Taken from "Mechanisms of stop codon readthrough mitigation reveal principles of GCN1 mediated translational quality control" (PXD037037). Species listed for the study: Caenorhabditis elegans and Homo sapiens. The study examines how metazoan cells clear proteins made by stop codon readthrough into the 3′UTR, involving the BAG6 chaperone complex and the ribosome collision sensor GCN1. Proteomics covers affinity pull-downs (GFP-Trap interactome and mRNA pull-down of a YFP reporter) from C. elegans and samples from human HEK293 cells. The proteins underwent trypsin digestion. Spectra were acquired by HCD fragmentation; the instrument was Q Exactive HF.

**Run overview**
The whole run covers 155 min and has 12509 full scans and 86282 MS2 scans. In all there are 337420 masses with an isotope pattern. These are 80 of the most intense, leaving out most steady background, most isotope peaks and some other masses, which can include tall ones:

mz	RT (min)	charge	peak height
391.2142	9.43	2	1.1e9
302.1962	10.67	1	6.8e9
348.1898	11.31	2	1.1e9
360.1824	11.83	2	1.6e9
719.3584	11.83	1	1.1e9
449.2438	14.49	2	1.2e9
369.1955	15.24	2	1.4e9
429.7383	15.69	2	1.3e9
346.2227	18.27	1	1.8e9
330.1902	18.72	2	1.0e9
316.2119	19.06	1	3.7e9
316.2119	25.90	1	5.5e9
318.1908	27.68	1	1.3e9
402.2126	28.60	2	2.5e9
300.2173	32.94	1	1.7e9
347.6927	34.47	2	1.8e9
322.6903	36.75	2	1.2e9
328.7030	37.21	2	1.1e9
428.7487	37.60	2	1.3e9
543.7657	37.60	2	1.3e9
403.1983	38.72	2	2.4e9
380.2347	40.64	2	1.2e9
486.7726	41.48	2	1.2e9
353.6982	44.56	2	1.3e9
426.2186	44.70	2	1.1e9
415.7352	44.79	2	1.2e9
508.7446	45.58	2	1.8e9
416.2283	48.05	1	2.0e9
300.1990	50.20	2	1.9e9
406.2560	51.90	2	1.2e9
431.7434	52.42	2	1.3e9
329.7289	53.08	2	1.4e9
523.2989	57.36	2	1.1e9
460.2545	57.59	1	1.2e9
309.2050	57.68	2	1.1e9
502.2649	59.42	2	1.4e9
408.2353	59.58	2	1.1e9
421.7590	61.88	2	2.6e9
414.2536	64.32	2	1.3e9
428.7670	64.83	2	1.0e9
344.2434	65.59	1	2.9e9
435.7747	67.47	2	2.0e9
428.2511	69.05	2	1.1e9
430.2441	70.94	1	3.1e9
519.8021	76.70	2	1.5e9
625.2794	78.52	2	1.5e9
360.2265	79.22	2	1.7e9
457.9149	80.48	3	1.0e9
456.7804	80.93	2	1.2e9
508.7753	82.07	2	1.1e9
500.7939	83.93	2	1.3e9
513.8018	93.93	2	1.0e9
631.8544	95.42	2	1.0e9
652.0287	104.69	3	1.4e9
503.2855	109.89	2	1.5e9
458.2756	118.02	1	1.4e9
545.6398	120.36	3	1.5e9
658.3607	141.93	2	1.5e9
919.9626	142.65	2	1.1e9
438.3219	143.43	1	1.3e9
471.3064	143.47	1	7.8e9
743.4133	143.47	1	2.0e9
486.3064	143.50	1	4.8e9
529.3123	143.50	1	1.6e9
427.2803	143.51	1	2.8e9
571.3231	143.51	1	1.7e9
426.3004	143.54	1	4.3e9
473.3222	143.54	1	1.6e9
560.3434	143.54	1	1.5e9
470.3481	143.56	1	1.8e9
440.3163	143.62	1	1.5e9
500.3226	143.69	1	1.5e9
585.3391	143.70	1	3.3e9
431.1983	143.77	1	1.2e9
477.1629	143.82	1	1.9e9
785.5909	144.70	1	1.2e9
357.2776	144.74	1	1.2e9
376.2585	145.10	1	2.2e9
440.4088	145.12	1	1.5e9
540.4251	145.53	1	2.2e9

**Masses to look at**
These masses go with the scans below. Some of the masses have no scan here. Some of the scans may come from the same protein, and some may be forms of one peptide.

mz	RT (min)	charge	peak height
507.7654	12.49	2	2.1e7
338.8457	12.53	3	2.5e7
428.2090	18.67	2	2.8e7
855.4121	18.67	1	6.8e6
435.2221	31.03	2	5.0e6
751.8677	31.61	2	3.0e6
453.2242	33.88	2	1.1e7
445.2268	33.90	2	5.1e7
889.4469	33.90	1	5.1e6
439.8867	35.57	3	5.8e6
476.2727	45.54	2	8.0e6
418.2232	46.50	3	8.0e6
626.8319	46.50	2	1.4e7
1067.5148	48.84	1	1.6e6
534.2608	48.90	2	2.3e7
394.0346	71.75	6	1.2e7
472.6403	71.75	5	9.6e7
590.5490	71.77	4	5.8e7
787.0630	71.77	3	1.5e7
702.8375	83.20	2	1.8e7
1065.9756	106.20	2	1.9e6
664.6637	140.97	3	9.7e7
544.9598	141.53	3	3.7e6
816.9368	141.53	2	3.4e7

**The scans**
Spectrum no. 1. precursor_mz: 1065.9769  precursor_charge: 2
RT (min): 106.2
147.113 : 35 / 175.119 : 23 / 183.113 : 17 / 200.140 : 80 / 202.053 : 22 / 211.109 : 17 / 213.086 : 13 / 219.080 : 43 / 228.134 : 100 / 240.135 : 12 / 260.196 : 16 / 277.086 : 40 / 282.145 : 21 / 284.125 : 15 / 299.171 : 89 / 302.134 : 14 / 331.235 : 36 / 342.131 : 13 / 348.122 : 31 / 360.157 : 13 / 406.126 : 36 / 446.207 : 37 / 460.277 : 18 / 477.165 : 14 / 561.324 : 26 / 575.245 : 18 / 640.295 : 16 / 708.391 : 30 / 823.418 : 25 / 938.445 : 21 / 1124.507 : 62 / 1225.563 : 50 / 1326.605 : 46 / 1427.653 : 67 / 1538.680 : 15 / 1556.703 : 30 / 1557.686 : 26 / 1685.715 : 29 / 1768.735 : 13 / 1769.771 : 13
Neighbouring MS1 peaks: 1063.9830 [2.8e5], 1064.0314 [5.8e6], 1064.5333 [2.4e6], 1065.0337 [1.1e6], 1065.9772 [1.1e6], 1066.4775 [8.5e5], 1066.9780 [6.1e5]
Explained peaks: b2 = 228.134, b3 = 299.171, a2 = 200.140, y13 = 1427.653, y10 = 1124.507, y11 = 1225.563, y12 = 1326.605, internal-AM[+15.9949] = 219.080, internal-M[+15.9949]E = 277.086, b4 = 446.207, y3 = 331.235, internal-M[+15.9949]EE = 406.126, y1 = 147.113, internal-AM[+15.9949]E = 348.122, y6 = 708.391, y14 = 1556.703, y5 = 561.324, y7 = 823.418, b3-NH3 = 282.145, y8 = 938.445, y4 = 460.277, b5 = 575.245, b2-NH3 = 211.109, y2 = 260.196, b6-CH4SO = 640.295, internal-TEA-H2O = 284.125, y14-H2O = 1538.680, internal-AM[+15.9949]EE = 477.165, internal-TEA = 302.134
Putative peptide: NLAM[+15.9949]EETTTGEDDFTEAIK 0.99

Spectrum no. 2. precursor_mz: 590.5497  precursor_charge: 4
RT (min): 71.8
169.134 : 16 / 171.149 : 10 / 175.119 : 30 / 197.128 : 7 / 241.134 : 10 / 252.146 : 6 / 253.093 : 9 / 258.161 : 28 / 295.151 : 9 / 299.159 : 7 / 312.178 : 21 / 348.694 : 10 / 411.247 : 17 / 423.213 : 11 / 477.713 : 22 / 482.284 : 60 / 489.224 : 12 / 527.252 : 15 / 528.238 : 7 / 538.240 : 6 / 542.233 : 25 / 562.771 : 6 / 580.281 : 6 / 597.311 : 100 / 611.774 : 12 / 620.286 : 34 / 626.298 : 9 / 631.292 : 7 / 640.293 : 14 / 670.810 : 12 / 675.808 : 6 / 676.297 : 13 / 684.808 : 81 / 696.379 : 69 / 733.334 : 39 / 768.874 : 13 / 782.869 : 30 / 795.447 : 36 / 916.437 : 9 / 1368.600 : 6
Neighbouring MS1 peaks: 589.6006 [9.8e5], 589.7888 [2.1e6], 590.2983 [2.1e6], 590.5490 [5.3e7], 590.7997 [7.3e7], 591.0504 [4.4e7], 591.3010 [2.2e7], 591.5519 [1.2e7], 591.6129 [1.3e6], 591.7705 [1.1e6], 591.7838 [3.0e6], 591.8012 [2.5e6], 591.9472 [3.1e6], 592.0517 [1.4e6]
Explained peaks: y5 = 597.311, b11++ = 684.808, y6 = 696.379, y4 = 482.284, b12++ = 733.334, y7 = 795.447, b10++ = 620.286, y1 = 175.119, b13++ = 782.869, a2 = 258.161, y2 = 312.178, y3 = 411.247, internal-PV-CO = 169.134, b8++ = 527.252, b11-NH3++ = 676.297, b10-NH3++ = 611.774, b12+++ = 489.224, b3 = 423.213, y6++ = 348.694, internal-HD = 253.093, b7 = 916.437, y2-NH3 = 295.151, y5++ = 299.159, internal-PV = 197.128, b9++ = 562.771, y5-NH3 = 580.281, b11-H2O++ = 675.808, b4 = 538.240, b11 = 1368.600
Putative peptide: WVHDQHLHADEPVVVDAVHR 0.99

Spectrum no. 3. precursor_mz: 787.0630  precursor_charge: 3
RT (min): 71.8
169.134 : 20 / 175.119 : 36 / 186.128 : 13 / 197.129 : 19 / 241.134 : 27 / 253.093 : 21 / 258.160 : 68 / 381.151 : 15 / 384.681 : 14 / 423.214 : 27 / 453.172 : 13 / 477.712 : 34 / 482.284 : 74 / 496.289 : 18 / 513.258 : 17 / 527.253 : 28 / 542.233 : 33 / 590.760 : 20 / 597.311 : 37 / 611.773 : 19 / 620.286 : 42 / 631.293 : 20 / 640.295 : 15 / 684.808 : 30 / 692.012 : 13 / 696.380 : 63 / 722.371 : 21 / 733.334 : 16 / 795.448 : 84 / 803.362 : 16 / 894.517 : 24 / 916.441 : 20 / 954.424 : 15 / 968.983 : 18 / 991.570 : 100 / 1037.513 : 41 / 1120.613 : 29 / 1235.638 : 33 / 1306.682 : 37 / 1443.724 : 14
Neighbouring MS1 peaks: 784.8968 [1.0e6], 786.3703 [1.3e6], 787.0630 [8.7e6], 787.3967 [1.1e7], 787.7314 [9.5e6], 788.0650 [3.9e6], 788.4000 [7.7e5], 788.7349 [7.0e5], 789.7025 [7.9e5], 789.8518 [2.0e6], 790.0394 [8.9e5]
The same neutral mass as scan 2, at another charge and at about the same time. Recurring here: scan 2's b10++, b11++, b12++, y1, y4, y5, y6 and y7.
Explained peaks: y9 = 991.570, y7 = 795.448, y4 = 482.284, a2 = 258.160, y6 = 696.380, b10++ = 620.286, y18++ = 1037.513, y5 = 597.311, y12 = 1306.682, y1 = 175.119, y11 = 1235.638, b11++ = 684.808, y10 = 1120.613, b8++ = 527.253, b3 = 423.214, y8 = 894.517, internal-HD = 253.093, y13++ = 722.371, internal-PV-CO = 169.134, b7 = 916.441, internal-PV = 197.129, b10-NH3++ = 611.773, y9++ = 496.289, y17++ = 968.983, b12++ = 733.334, b6 = 803.362, internal-HDQ = 381.151, y13 = 1443.724, internal-HADE = 453.172, y18+++ = 692.012
Putative peptide: WVHDQHLHADEPVVVDAVHR 0.99

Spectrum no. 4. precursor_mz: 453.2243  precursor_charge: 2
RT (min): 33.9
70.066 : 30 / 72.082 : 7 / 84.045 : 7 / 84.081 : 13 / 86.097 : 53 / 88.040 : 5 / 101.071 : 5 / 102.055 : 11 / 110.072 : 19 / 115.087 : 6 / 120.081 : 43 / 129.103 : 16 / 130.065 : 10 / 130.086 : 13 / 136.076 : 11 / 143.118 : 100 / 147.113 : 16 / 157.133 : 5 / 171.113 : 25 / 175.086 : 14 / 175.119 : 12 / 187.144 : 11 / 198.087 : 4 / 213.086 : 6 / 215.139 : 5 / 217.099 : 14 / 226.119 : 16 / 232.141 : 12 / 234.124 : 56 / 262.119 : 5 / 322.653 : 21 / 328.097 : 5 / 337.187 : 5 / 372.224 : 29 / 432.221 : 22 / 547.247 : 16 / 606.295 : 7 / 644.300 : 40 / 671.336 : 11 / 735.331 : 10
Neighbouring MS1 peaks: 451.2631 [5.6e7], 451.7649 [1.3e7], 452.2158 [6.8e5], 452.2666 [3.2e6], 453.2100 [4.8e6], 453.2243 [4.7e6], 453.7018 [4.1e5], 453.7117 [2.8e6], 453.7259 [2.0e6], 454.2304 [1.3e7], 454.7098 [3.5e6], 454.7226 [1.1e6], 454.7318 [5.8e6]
Explained peaks: a2 = 143.118, immonium L/I = 86.097, immonium P = 70.066, y3 = 372.224, b2 = 171.113, y1-H2O = 129.103, y1 = 147.113, immonium K-NH3 = 84.081, y1-NH3 = 130.086, y6-CH4SO = 671.336, immonium E = 102.055, y6 = 735.331, y5 = 606.295, immonium E-H2O = 84.045, immonium Q = 101.071
Putative peptide: GLESM[+15.9949]PQK 0.98

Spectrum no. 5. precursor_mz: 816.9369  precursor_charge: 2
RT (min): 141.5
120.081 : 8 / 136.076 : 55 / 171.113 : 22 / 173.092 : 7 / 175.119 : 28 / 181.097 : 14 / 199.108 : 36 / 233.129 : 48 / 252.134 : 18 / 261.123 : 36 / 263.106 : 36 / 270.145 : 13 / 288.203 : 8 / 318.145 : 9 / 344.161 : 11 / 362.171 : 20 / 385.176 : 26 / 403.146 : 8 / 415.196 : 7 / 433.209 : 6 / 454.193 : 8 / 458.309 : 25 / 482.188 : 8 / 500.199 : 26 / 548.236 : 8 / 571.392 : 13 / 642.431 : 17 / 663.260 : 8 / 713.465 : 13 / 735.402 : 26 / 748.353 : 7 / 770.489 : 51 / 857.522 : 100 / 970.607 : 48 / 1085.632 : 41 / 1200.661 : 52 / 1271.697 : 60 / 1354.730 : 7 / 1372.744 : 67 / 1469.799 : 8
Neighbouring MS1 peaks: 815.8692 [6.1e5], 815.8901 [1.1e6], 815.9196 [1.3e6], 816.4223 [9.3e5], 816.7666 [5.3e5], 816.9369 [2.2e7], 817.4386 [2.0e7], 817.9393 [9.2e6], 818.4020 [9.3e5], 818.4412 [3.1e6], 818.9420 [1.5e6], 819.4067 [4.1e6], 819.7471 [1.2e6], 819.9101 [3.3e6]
Explained peaks: y9 = 857.522, y14 = 1372.744, y13 = 1271.697, immonium Y = 136.076, y12 = 1200.661, y8 = 770.489, y10 = 970.607, a2 = 233.129, y11 = 1085.632, internal-PT = 199.108, b2 = 261.123, y1 = 175.119, y15++ = 735.402, internal-PTADD = 500.199, y4 = 458.309, internal-IG = 171.113, b3 = 362.171, internal-PTA-H2O = 252.134, y6 = 642.431, internal-PT-H2O = 181.097, internal-PTA = 270.145, y5 = 571.392, y7 = 713.465, b3-H2O = 344.161, b6 = 663.260, y15 = 1469.799, b5 = 548.236, y2 = 288.203, internal-TADD = 403.146, internal-TA = 173.092, y14-H2O = 1354.730, b4-H2O = 415.196, b4 = 433.209
Putative peptide: YPTADDLSGAAIGLLR 0.99

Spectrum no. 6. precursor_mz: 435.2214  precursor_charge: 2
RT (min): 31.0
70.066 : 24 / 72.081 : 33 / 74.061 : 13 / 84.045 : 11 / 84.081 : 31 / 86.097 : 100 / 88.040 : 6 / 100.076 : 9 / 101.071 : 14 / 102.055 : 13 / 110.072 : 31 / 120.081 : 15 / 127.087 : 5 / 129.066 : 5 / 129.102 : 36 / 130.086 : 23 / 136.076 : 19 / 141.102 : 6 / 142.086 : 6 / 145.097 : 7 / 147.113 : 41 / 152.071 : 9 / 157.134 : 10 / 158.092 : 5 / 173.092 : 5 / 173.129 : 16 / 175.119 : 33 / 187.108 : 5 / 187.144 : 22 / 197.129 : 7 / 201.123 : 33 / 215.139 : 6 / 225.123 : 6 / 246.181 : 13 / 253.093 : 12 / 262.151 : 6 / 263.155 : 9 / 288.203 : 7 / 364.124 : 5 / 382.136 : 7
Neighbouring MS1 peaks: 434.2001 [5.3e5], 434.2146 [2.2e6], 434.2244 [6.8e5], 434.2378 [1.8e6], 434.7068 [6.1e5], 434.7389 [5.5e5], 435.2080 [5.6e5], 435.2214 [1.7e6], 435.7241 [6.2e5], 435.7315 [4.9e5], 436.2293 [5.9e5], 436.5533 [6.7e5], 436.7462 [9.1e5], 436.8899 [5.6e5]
Explained peaks: immonium L/I = 86.097, y1 = 147.113, y1-H2O = 129.102, immonium V = 72.081, immonium K-NH3 = 84.081, immonium H = 110.072, y1-NH3 = 130.086, y2 = 246.181, a1 = 102.055, immonium E-H2O = 84.045, internal-EHD = 382.136, a2 = 215.139, b2-H2O = 225.123, immonium D = 88.040, internal-EHD-H2O = 364.124
Putative peptide: [+42.0106]-SIEHDVK 0.90

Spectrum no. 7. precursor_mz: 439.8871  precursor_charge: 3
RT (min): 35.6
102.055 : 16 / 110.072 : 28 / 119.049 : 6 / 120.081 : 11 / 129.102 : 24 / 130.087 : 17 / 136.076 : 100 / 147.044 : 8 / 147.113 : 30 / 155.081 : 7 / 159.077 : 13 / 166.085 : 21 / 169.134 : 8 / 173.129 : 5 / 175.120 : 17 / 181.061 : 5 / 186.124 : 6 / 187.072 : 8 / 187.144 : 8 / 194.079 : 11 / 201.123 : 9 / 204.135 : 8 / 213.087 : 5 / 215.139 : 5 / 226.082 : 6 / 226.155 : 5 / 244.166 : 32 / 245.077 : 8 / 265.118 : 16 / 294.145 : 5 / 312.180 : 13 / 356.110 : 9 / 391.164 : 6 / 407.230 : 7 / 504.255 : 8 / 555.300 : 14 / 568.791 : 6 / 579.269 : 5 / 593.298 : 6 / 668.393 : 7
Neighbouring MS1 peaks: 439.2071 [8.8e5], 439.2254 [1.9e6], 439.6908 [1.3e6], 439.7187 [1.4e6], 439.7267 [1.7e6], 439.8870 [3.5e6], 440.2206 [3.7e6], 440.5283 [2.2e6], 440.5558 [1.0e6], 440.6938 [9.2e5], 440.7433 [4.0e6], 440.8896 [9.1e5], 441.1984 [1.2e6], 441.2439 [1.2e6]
Explained peaks: immonium Y = 136.076, y1 = 147.113, immonium H = 110.072, y1-H2O = 129.102, y1-NH3 = 130.087, immonium E = 102.055, a2 = 265.118, y4 = 555.300, internal-ED = 245.077, y5 = 668.393, y9-H2O++ = 568.791
Putative peptide: YEEDLIDHRK 0.90

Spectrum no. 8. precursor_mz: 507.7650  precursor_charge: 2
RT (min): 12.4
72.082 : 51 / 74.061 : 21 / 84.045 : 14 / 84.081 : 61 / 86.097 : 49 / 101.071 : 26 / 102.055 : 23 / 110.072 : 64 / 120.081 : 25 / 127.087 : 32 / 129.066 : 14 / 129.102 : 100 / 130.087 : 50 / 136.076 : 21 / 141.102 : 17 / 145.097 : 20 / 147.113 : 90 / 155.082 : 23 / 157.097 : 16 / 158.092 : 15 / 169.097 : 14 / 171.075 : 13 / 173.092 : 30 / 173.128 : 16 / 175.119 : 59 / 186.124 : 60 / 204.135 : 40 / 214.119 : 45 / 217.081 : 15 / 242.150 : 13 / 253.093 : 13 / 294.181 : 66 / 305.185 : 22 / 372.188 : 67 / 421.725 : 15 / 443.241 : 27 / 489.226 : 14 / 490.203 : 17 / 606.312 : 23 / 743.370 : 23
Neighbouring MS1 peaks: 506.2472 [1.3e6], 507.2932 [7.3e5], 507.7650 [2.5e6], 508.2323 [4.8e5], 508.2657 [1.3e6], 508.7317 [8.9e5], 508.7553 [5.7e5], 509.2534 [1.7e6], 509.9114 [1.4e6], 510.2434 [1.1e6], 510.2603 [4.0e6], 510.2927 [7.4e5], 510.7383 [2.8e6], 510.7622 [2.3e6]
Explained peaks: y1-H2O = 129.102, y1 = 147.113, y7++ = 372.188, immonium H = 110.072, immonium K-NH3 = 84.081, y2-H2O = 186.124, immonium V = 72.082, y1-NH3 = 130.087, y2 = 204.135, b2 = 173.092, y7 = 743.370, y6 = 606.312, b2-H2O = 155.082, y3 = 305.185, immonium T = 74.061, a2 = 145.097, y8++ = 421.725
Putative peptide: ATVHDSVTGK 0.99

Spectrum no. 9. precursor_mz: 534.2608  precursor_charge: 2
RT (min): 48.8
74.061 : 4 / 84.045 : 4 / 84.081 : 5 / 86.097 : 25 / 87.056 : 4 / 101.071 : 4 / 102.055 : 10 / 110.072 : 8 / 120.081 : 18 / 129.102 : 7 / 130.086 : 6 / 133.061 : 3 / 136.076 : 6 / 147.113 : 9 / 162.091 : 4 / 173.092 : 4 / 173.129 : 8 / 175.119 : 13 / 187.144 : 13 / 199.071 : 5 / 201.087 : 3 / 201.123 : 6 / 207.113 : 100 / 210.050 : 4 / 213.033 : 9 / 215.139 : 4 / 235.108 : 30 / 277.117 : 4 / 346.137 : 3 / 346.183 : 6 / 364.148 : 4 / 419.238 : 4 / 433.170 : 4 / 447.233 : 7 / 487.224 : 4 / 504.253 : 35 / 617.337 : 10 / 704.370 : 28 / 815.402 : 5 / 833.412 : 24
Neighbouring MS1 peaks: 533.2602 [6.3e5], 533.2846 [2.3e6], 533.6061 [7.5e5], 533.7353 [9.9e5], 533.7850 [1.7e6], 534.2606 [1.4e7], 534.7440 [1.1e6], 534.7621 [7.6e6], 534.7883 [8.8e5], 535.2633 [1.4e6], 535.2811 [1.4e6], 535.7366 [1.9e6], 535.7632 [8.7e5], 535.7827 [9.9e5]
Explained peaks: a2 = 207.113, y5 = 504.253, b2 = 235.108, y7 = 704.370, immonium L/I = 86.097, y8 = 833.412, immonium F = 120.081, y1 = 175.119, y6 = 617.337, immonium E = 102.055, internal-SL-CO = 173.129, y4 = 447.233, internal-SL = 201.123, y3 = 346.183, y8-H2O = 815.402, immonium E-H2O = 84.045, immonium N = 87.056, immonium T = 74.061, internal-FE = 277.117, b4-H2O = 433.170, y5-NH3 = 487.224, b3 = 364.148, b3-H2O = 346.137
Putative peptide: SFESLGTGNR 0.99

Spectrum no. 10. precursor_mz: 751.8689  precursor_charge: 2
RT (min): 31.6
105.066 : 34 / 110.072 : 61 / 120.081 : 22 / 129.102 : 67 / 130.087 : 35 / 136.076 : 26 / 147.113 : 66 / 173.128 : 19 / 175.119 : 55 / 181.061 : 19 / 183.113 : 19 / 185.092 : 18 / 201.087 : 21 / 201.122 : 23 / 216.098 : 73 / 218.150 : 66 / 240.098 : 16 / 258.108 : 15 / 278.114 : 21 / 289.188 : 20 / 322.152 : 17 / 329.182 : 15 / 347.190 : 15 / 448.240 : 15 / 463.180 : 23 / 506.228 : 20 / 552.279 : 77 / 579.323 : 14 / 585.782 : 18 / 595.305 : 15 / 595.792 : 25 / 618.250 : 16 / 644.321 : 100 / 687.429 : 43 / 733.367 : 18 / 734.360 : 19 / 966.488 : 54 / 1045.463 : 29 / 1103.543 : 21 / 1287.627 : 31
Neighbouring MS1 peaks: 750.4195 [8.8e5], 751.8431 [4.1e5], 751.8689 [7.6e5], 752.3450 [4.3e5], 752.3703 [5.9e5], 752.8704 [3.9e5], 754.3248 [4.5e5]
Explained peaks: y13++ = 644.321, y11++ = 552.279, b2 = 216.098, y1-H2O = 129.102, y2 = 218.150, y1 = 147.113, immonium H = 110.072, y10 = 966.488, y1-NH3 = 130.087, y13 = 1287.627, y12++ = 595.792, y2-NH3 = 201.122, immonium F = 120.081, internal-EA = 201.087, y11 = 1103.543, internal-PS = 185.092, internal-PSH = 322.152, y3-H2O = 329.182, y3 = 347.190, y4 = 448.240, y5 = 595.305
Putative peptide: SQPSHGGGTVFTEAK 0.99

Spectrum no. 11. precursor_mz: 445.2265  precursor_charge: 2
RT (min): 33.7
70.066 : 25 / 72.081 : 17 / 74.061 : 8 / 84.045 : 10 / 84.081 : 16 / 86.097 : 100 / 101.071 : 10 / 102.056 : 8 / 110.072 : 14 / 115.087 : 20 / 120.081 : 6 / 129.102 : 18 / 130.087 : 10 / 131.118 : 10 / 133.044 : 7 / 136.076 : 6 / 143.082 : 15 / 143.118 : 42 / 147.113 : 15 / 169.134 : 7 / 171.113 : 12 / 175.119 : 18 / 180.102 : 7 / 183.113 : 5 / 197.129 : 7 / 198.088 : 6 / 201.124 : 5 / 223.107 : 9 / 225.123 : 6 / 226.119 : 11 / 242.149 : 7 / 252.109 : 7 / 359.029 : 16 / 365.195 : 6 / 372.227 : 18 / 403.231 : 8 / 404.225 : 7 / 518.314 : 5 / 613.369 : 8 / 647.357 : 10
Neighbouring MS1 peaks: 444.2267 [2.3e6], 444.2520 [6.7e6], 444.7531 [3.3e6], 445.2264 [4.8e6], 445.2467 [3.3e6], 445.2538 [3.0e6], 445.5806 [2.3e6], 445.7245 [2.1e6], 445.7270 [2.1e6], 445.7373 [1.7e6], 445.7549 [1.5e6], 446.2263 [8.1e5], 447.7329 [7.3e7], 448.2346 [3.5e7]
Against scan 4, the neutral mass is about 16.00 Da lighter. Shared peaks include scan 4's b2, y1 and y3.
Explained peaks: immonium L/I = 86.097, a2 = 143.118, immonium P = 70.066, y3 = 372.227, y1-H2O = 129.102, immonium K-NH3 = 84.081, y1 = 147.113, b2 = 171.113, internal-PQ = 226.119, immonium Q = 101.071, y1-NH3 = 130.087, immonium E-H2O = 84.045, immonium E = 102.056
Putative peptide: GLESMPQK 0.85; or something else 0.15

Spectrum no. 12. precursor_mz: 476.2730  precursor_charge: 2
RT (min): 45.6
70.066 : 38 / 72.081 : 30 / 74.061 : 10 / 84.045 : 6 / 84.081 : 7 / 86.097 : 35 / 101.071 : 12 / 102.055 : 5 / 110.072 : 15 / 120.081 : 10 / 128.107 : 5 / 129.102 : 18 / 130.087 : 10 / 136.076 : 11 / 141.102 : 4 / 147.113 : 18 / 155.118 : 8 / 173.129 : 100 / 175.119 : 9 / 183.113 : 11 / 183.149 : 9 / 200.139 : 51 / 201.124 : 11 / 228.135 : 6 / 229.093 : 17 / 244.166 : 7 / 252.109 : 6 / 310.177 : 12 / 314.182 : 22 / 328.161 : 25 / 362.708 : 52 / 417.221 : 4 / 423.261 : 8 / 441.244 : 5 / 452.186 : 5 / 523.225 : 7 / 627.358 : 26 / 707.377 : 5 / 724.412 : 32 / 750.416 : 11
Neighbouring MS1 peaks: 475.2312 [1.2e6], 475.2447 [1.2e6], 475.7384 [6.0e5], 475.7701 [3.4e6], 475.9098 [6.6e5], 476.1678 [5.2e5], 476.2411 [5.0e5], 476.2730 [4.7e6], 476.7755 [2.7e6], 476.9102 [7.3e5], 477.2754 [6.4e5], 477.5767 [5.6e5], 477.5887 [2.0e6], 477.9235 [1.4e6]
Explained peaks: y6++ = 362.708, a2 = 200.139, immonium P = 70.066, immonium L/I = 86.097, y6 = 724.412, y5 = 627.358, y5++ = 314.182, immonium Q = 101.071, y1 = 175.119, b2 = 228.135, immonium Q-NH3 = 84.045, y3 = 417.221
Putative peptide: NLPPIQNR 0.95

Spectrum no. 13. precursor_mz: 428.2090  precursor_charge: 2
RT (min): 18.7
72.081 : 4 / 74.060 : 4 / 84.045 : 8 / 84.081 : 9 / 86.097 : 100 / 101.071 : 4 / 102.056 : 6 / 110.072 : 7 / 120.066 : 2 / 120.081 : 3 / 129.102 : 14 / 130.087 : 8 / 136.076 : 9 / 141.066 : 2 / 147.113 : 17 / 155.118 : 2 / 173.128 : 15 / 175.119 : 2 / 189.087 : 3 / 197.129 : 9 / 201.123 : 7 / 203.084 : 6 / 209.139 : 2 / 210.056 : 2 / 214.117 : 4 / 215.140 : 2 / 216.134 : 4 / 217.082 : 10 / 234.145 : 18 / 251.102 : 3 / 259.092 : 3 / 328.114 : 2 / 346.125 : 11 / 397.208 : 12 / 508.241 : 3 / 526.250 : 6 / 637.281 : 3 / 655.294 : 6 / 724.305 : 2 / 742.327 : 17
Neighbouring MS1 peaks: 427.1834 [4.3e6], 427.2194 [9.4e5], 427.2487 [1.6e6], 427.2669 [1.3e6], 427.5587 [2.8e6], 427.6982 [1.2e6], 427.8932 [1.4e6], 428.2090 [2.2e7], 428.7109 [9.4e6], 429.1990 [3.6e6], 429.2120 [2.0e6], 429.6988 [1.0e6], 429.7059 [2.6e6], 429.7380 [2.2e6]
Explained peaks: immonium L/I = 86.097, y2 = 234.145, y6 = 742.327, y1 = 147.113, a2 = 173.128, y1-H2O = 129.102, y3 = 397.208, internal-SEE = 346.125, internal-SE = 217.082, immonium Y = 136.076, immonium K-NH3 = 84.081, y1-NH3 = 130.087, immonium E-H2O = 84.045, b2 = 201.123, immonium E = 102.056, y4 = 526.250, y5 = 655.294, y2-H2O = 216.134, internal-EE = 259.092, y4-H2O = 508.241, y5-H2O = 637.281, internal-YS = 251.102, internal-SE-CO = 189.087, internal-SEE-H2O = 328.114
Putative peptide: LSEEYSK 0.98

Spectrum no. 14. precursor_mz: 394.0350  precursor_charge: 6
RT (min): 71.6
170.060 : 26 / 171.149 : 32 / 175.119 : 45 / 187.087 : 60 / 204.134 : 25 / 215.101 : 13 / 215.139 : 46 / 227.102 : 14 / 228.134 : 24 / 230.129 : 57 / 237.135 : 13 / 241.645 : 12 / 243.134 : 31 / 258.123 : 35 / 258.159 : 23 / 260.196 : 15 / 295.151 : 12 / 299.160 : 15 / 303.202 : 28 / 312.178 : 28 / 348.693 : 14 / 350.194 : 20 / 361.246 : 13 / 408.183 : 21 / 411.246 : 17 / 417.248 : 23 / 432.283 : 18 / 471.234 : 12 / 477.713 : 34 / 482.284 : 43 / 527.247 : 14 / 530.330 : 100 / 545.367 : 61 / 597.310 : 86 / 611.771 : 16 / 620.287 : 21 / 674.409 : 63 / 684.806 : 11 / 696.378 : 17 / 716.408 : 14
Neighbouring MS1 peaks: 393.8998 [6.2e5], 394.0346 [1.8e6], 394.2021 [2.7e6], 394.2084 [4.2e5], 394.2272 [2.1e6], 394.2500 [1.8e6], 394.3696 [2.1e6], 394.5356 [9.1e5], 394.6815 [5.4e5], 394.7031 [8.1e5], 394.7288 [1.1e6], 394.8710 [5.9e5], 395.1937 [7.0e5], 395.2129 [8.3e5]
The same neutral mass as scan 3, in a different charge state and at about the same time. Recurring here: that scan's b10++, b11++, y1, y4, y5 and y6.
Explained peaks: y5 = 597.310, y1 = 175.119, y4 = 482.284, y2 = 312.178, a2 = 258.159, b10++ = 620.287, y6 = 696.378, y3 = 411.246, b10-NH3++ = 611.771, y5++ = 299.160, y6++ = 348.693, y2-NH3 = 295.151, y4++ = 241.645, b11++ = 684.806
Putative peptide: WVHDQHLHADEPVVVDAVHR 0.90

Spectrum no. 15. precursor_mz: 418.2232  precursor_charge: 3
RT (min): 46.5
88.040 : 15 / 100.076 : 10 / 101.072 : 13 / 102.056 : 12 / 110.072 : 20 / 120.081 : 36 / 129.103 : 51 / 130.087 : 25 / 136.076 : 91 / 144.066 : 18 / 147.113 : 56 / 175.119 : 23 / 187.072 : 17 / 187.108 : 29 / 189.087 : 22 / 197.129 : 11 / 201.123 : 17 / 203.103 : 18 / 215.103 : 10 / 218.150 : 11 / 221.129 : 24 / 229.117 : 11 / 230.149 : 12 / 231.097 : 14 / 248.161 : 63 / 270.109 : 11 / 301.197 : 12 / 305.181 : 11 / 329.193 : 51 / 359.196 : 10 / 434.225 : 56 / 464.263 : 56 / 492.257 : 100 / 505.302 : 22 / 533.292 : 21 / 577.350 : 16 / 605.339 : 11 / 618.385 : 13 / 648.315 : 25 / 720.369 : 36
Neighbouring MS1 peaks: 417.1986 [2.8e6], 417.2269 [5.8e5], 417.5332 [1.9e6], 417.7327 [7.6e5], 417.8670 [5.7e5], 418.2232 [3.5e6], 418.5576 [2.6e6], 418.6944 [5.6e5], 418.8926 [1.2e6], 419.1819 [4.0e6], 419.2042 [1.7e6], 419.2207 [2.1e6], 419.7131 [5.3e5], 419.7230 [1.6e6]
Explained peaks: b4 = 492.257, immonium Y = 136.076, y2 = 248.161, y1 = 147.113, a4 = 464.263, y4 = 434.225, y1-H2O = 129.103, b3 = 329.193, b6 = 720.369, internal-DV-CO = 187.108, y1-NH3 = 130.087, y6 = 648.315, y5 = 533.292, internal-ET-CO = 203.103, internal-LD-CO = 201.123, internal-GE = 187.072, a5 = 577.350, immonium D = 88.040, internal-ET = 231.097, a3 = 301.197, immonium E = 102.056, y2-H2O = 230.149, b5 = 605.339, internal-LD = 229.117, y3-H2O = 359.196, internal-DV = 215.103
Putative peptide: RTAYLDVGETK 0.99

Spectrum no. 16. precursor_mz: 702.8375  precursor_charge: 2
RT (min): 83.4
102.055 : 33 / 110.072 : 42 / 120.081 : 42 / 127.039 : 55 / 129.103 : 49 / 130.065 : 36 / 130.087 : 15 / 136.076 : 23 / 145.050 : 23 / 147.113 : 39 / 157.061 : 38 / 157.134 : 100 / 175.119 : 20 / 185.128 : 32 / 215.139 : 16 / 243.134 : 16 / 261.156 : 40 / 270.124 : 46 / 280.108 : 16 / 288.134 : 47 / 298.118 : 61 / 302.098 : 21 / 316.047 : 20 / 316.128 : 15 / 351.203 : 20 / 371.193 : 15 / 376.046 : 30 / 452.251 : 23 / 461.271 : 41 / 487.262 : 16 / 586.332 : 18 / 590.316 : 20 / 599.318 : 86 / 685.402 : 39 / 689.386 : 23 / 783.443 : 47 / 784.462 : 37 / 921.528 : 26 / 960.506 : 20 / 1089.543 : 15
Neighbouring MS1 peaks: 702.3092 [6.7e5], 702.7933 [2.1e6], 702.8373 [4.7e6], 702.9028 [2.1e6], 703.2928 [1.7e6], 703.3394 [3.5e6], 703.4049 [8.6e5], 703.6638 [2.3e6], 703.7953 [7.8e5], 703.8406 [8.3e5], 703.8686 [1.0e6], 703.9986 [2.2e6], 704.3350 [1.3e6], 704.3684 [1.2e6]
Explained peaks: b2-H2O = 298.118, y1-H2O = 129.103, a2 = 288.134, y4 = 461.271, y2 = 261.156, y1 = 147.113, a1 = 102.055, y8++ = 452.251, y6 = 689.386, internal-EGD = 302.098, y5 = 590.316, y9 = 960.506, y1-NH3 = 130.087, y10 = 1089.543, b2 = 316.128
Putative peptide: EWEGDVVETVNK 0.99
Apparently also in the isolation window: LEAGIHVVVGTPGR (2+), giving y1 = 175.119, b2 = 243.134, b4 = 371.193, y5 = 487.262, y6 = 586.332, y7 = 685.402, y9 = 921.528

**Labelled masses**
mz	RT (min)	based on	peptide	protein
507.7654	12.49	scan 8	ATVHDSVTGK	dpy-18
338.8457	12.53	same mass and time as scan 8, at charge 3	ATVHDSVTGK	dpy-18
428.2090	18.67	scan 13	LSEEYSK	dpy-18
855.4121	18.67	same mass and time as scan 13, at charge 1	LSEEYSK	dpy-18
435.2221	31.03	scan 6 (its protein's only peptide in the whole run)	[+42.0106]-SIEHDVK	C35C5.9 (rests on one peptide)
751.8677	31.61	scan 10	SQPSHGGGTVFTEAK	dpy-18
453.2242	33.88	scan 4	GLESM[+15.9949]PQK	ndub-6
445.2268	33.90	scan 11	GLESMPQK	ndub-6
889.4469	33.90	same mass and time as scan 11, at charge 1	GLESMPQK	ndub-6
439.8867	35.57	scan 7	YEEDLIDHRK	lst-4
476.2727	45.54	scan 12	NLPPIQNR	dpy-18
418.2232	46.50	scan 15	RTAYLDVGETK	ndub-6
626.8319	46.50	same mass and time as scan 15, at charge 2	RTAYLDVGETK	ndub-6
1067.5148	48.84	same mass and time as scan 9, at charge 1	SFESLGTGNR	dpy-18
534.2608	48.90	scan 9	SFESLGTGNR	dpy-18
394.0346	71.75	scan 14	WVHDQHLHADEPVVVDAVHR	ndub-6
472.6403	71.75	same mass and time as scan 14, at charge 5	WVHDQHLHADEPVVVDAVHR	ndub-6
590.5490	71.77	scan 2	WVHDQHLHADEPVVVDAVHR	ndub-6
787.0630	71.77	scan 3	WVHDQHLHADEPVVVDAVHR	ndub-6
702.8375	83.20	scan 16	EWEGDVVETVNK	dpy-18
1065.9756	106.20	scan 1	NLAM[+15.9949]EETTTGEDDFTEAIK	BSD domain-containing protein (Q965R9)
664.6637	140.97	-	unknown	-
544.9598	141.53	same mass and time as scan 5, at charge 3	YPTADDLSGAAIGLLR	dpy-18
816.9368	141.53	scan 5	YPTADDLSGAAIGLLR	dpy-18

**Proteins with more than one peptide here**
- Scans 2, 3, 4, 11, 14 and 15: 3 peptides of NADH dehydrogenase [ubiquinone] 1 beta subcomplex subunit 6 (ndub-6, Q23597). These scans cover residues 68-87, 153-160 and 197-207 of its 210 residues.
- Scans 5, 8, 9, 10, 12, 13 and 16: 7 peptides of Prolyl 4-hydroxylase subunit alpha-1 (dpy-18, Q10576). These scans cover residues 56-62, 120-135, 264-271, 356-365, 381-392, 433-442 and 451-465 of its 559 residues.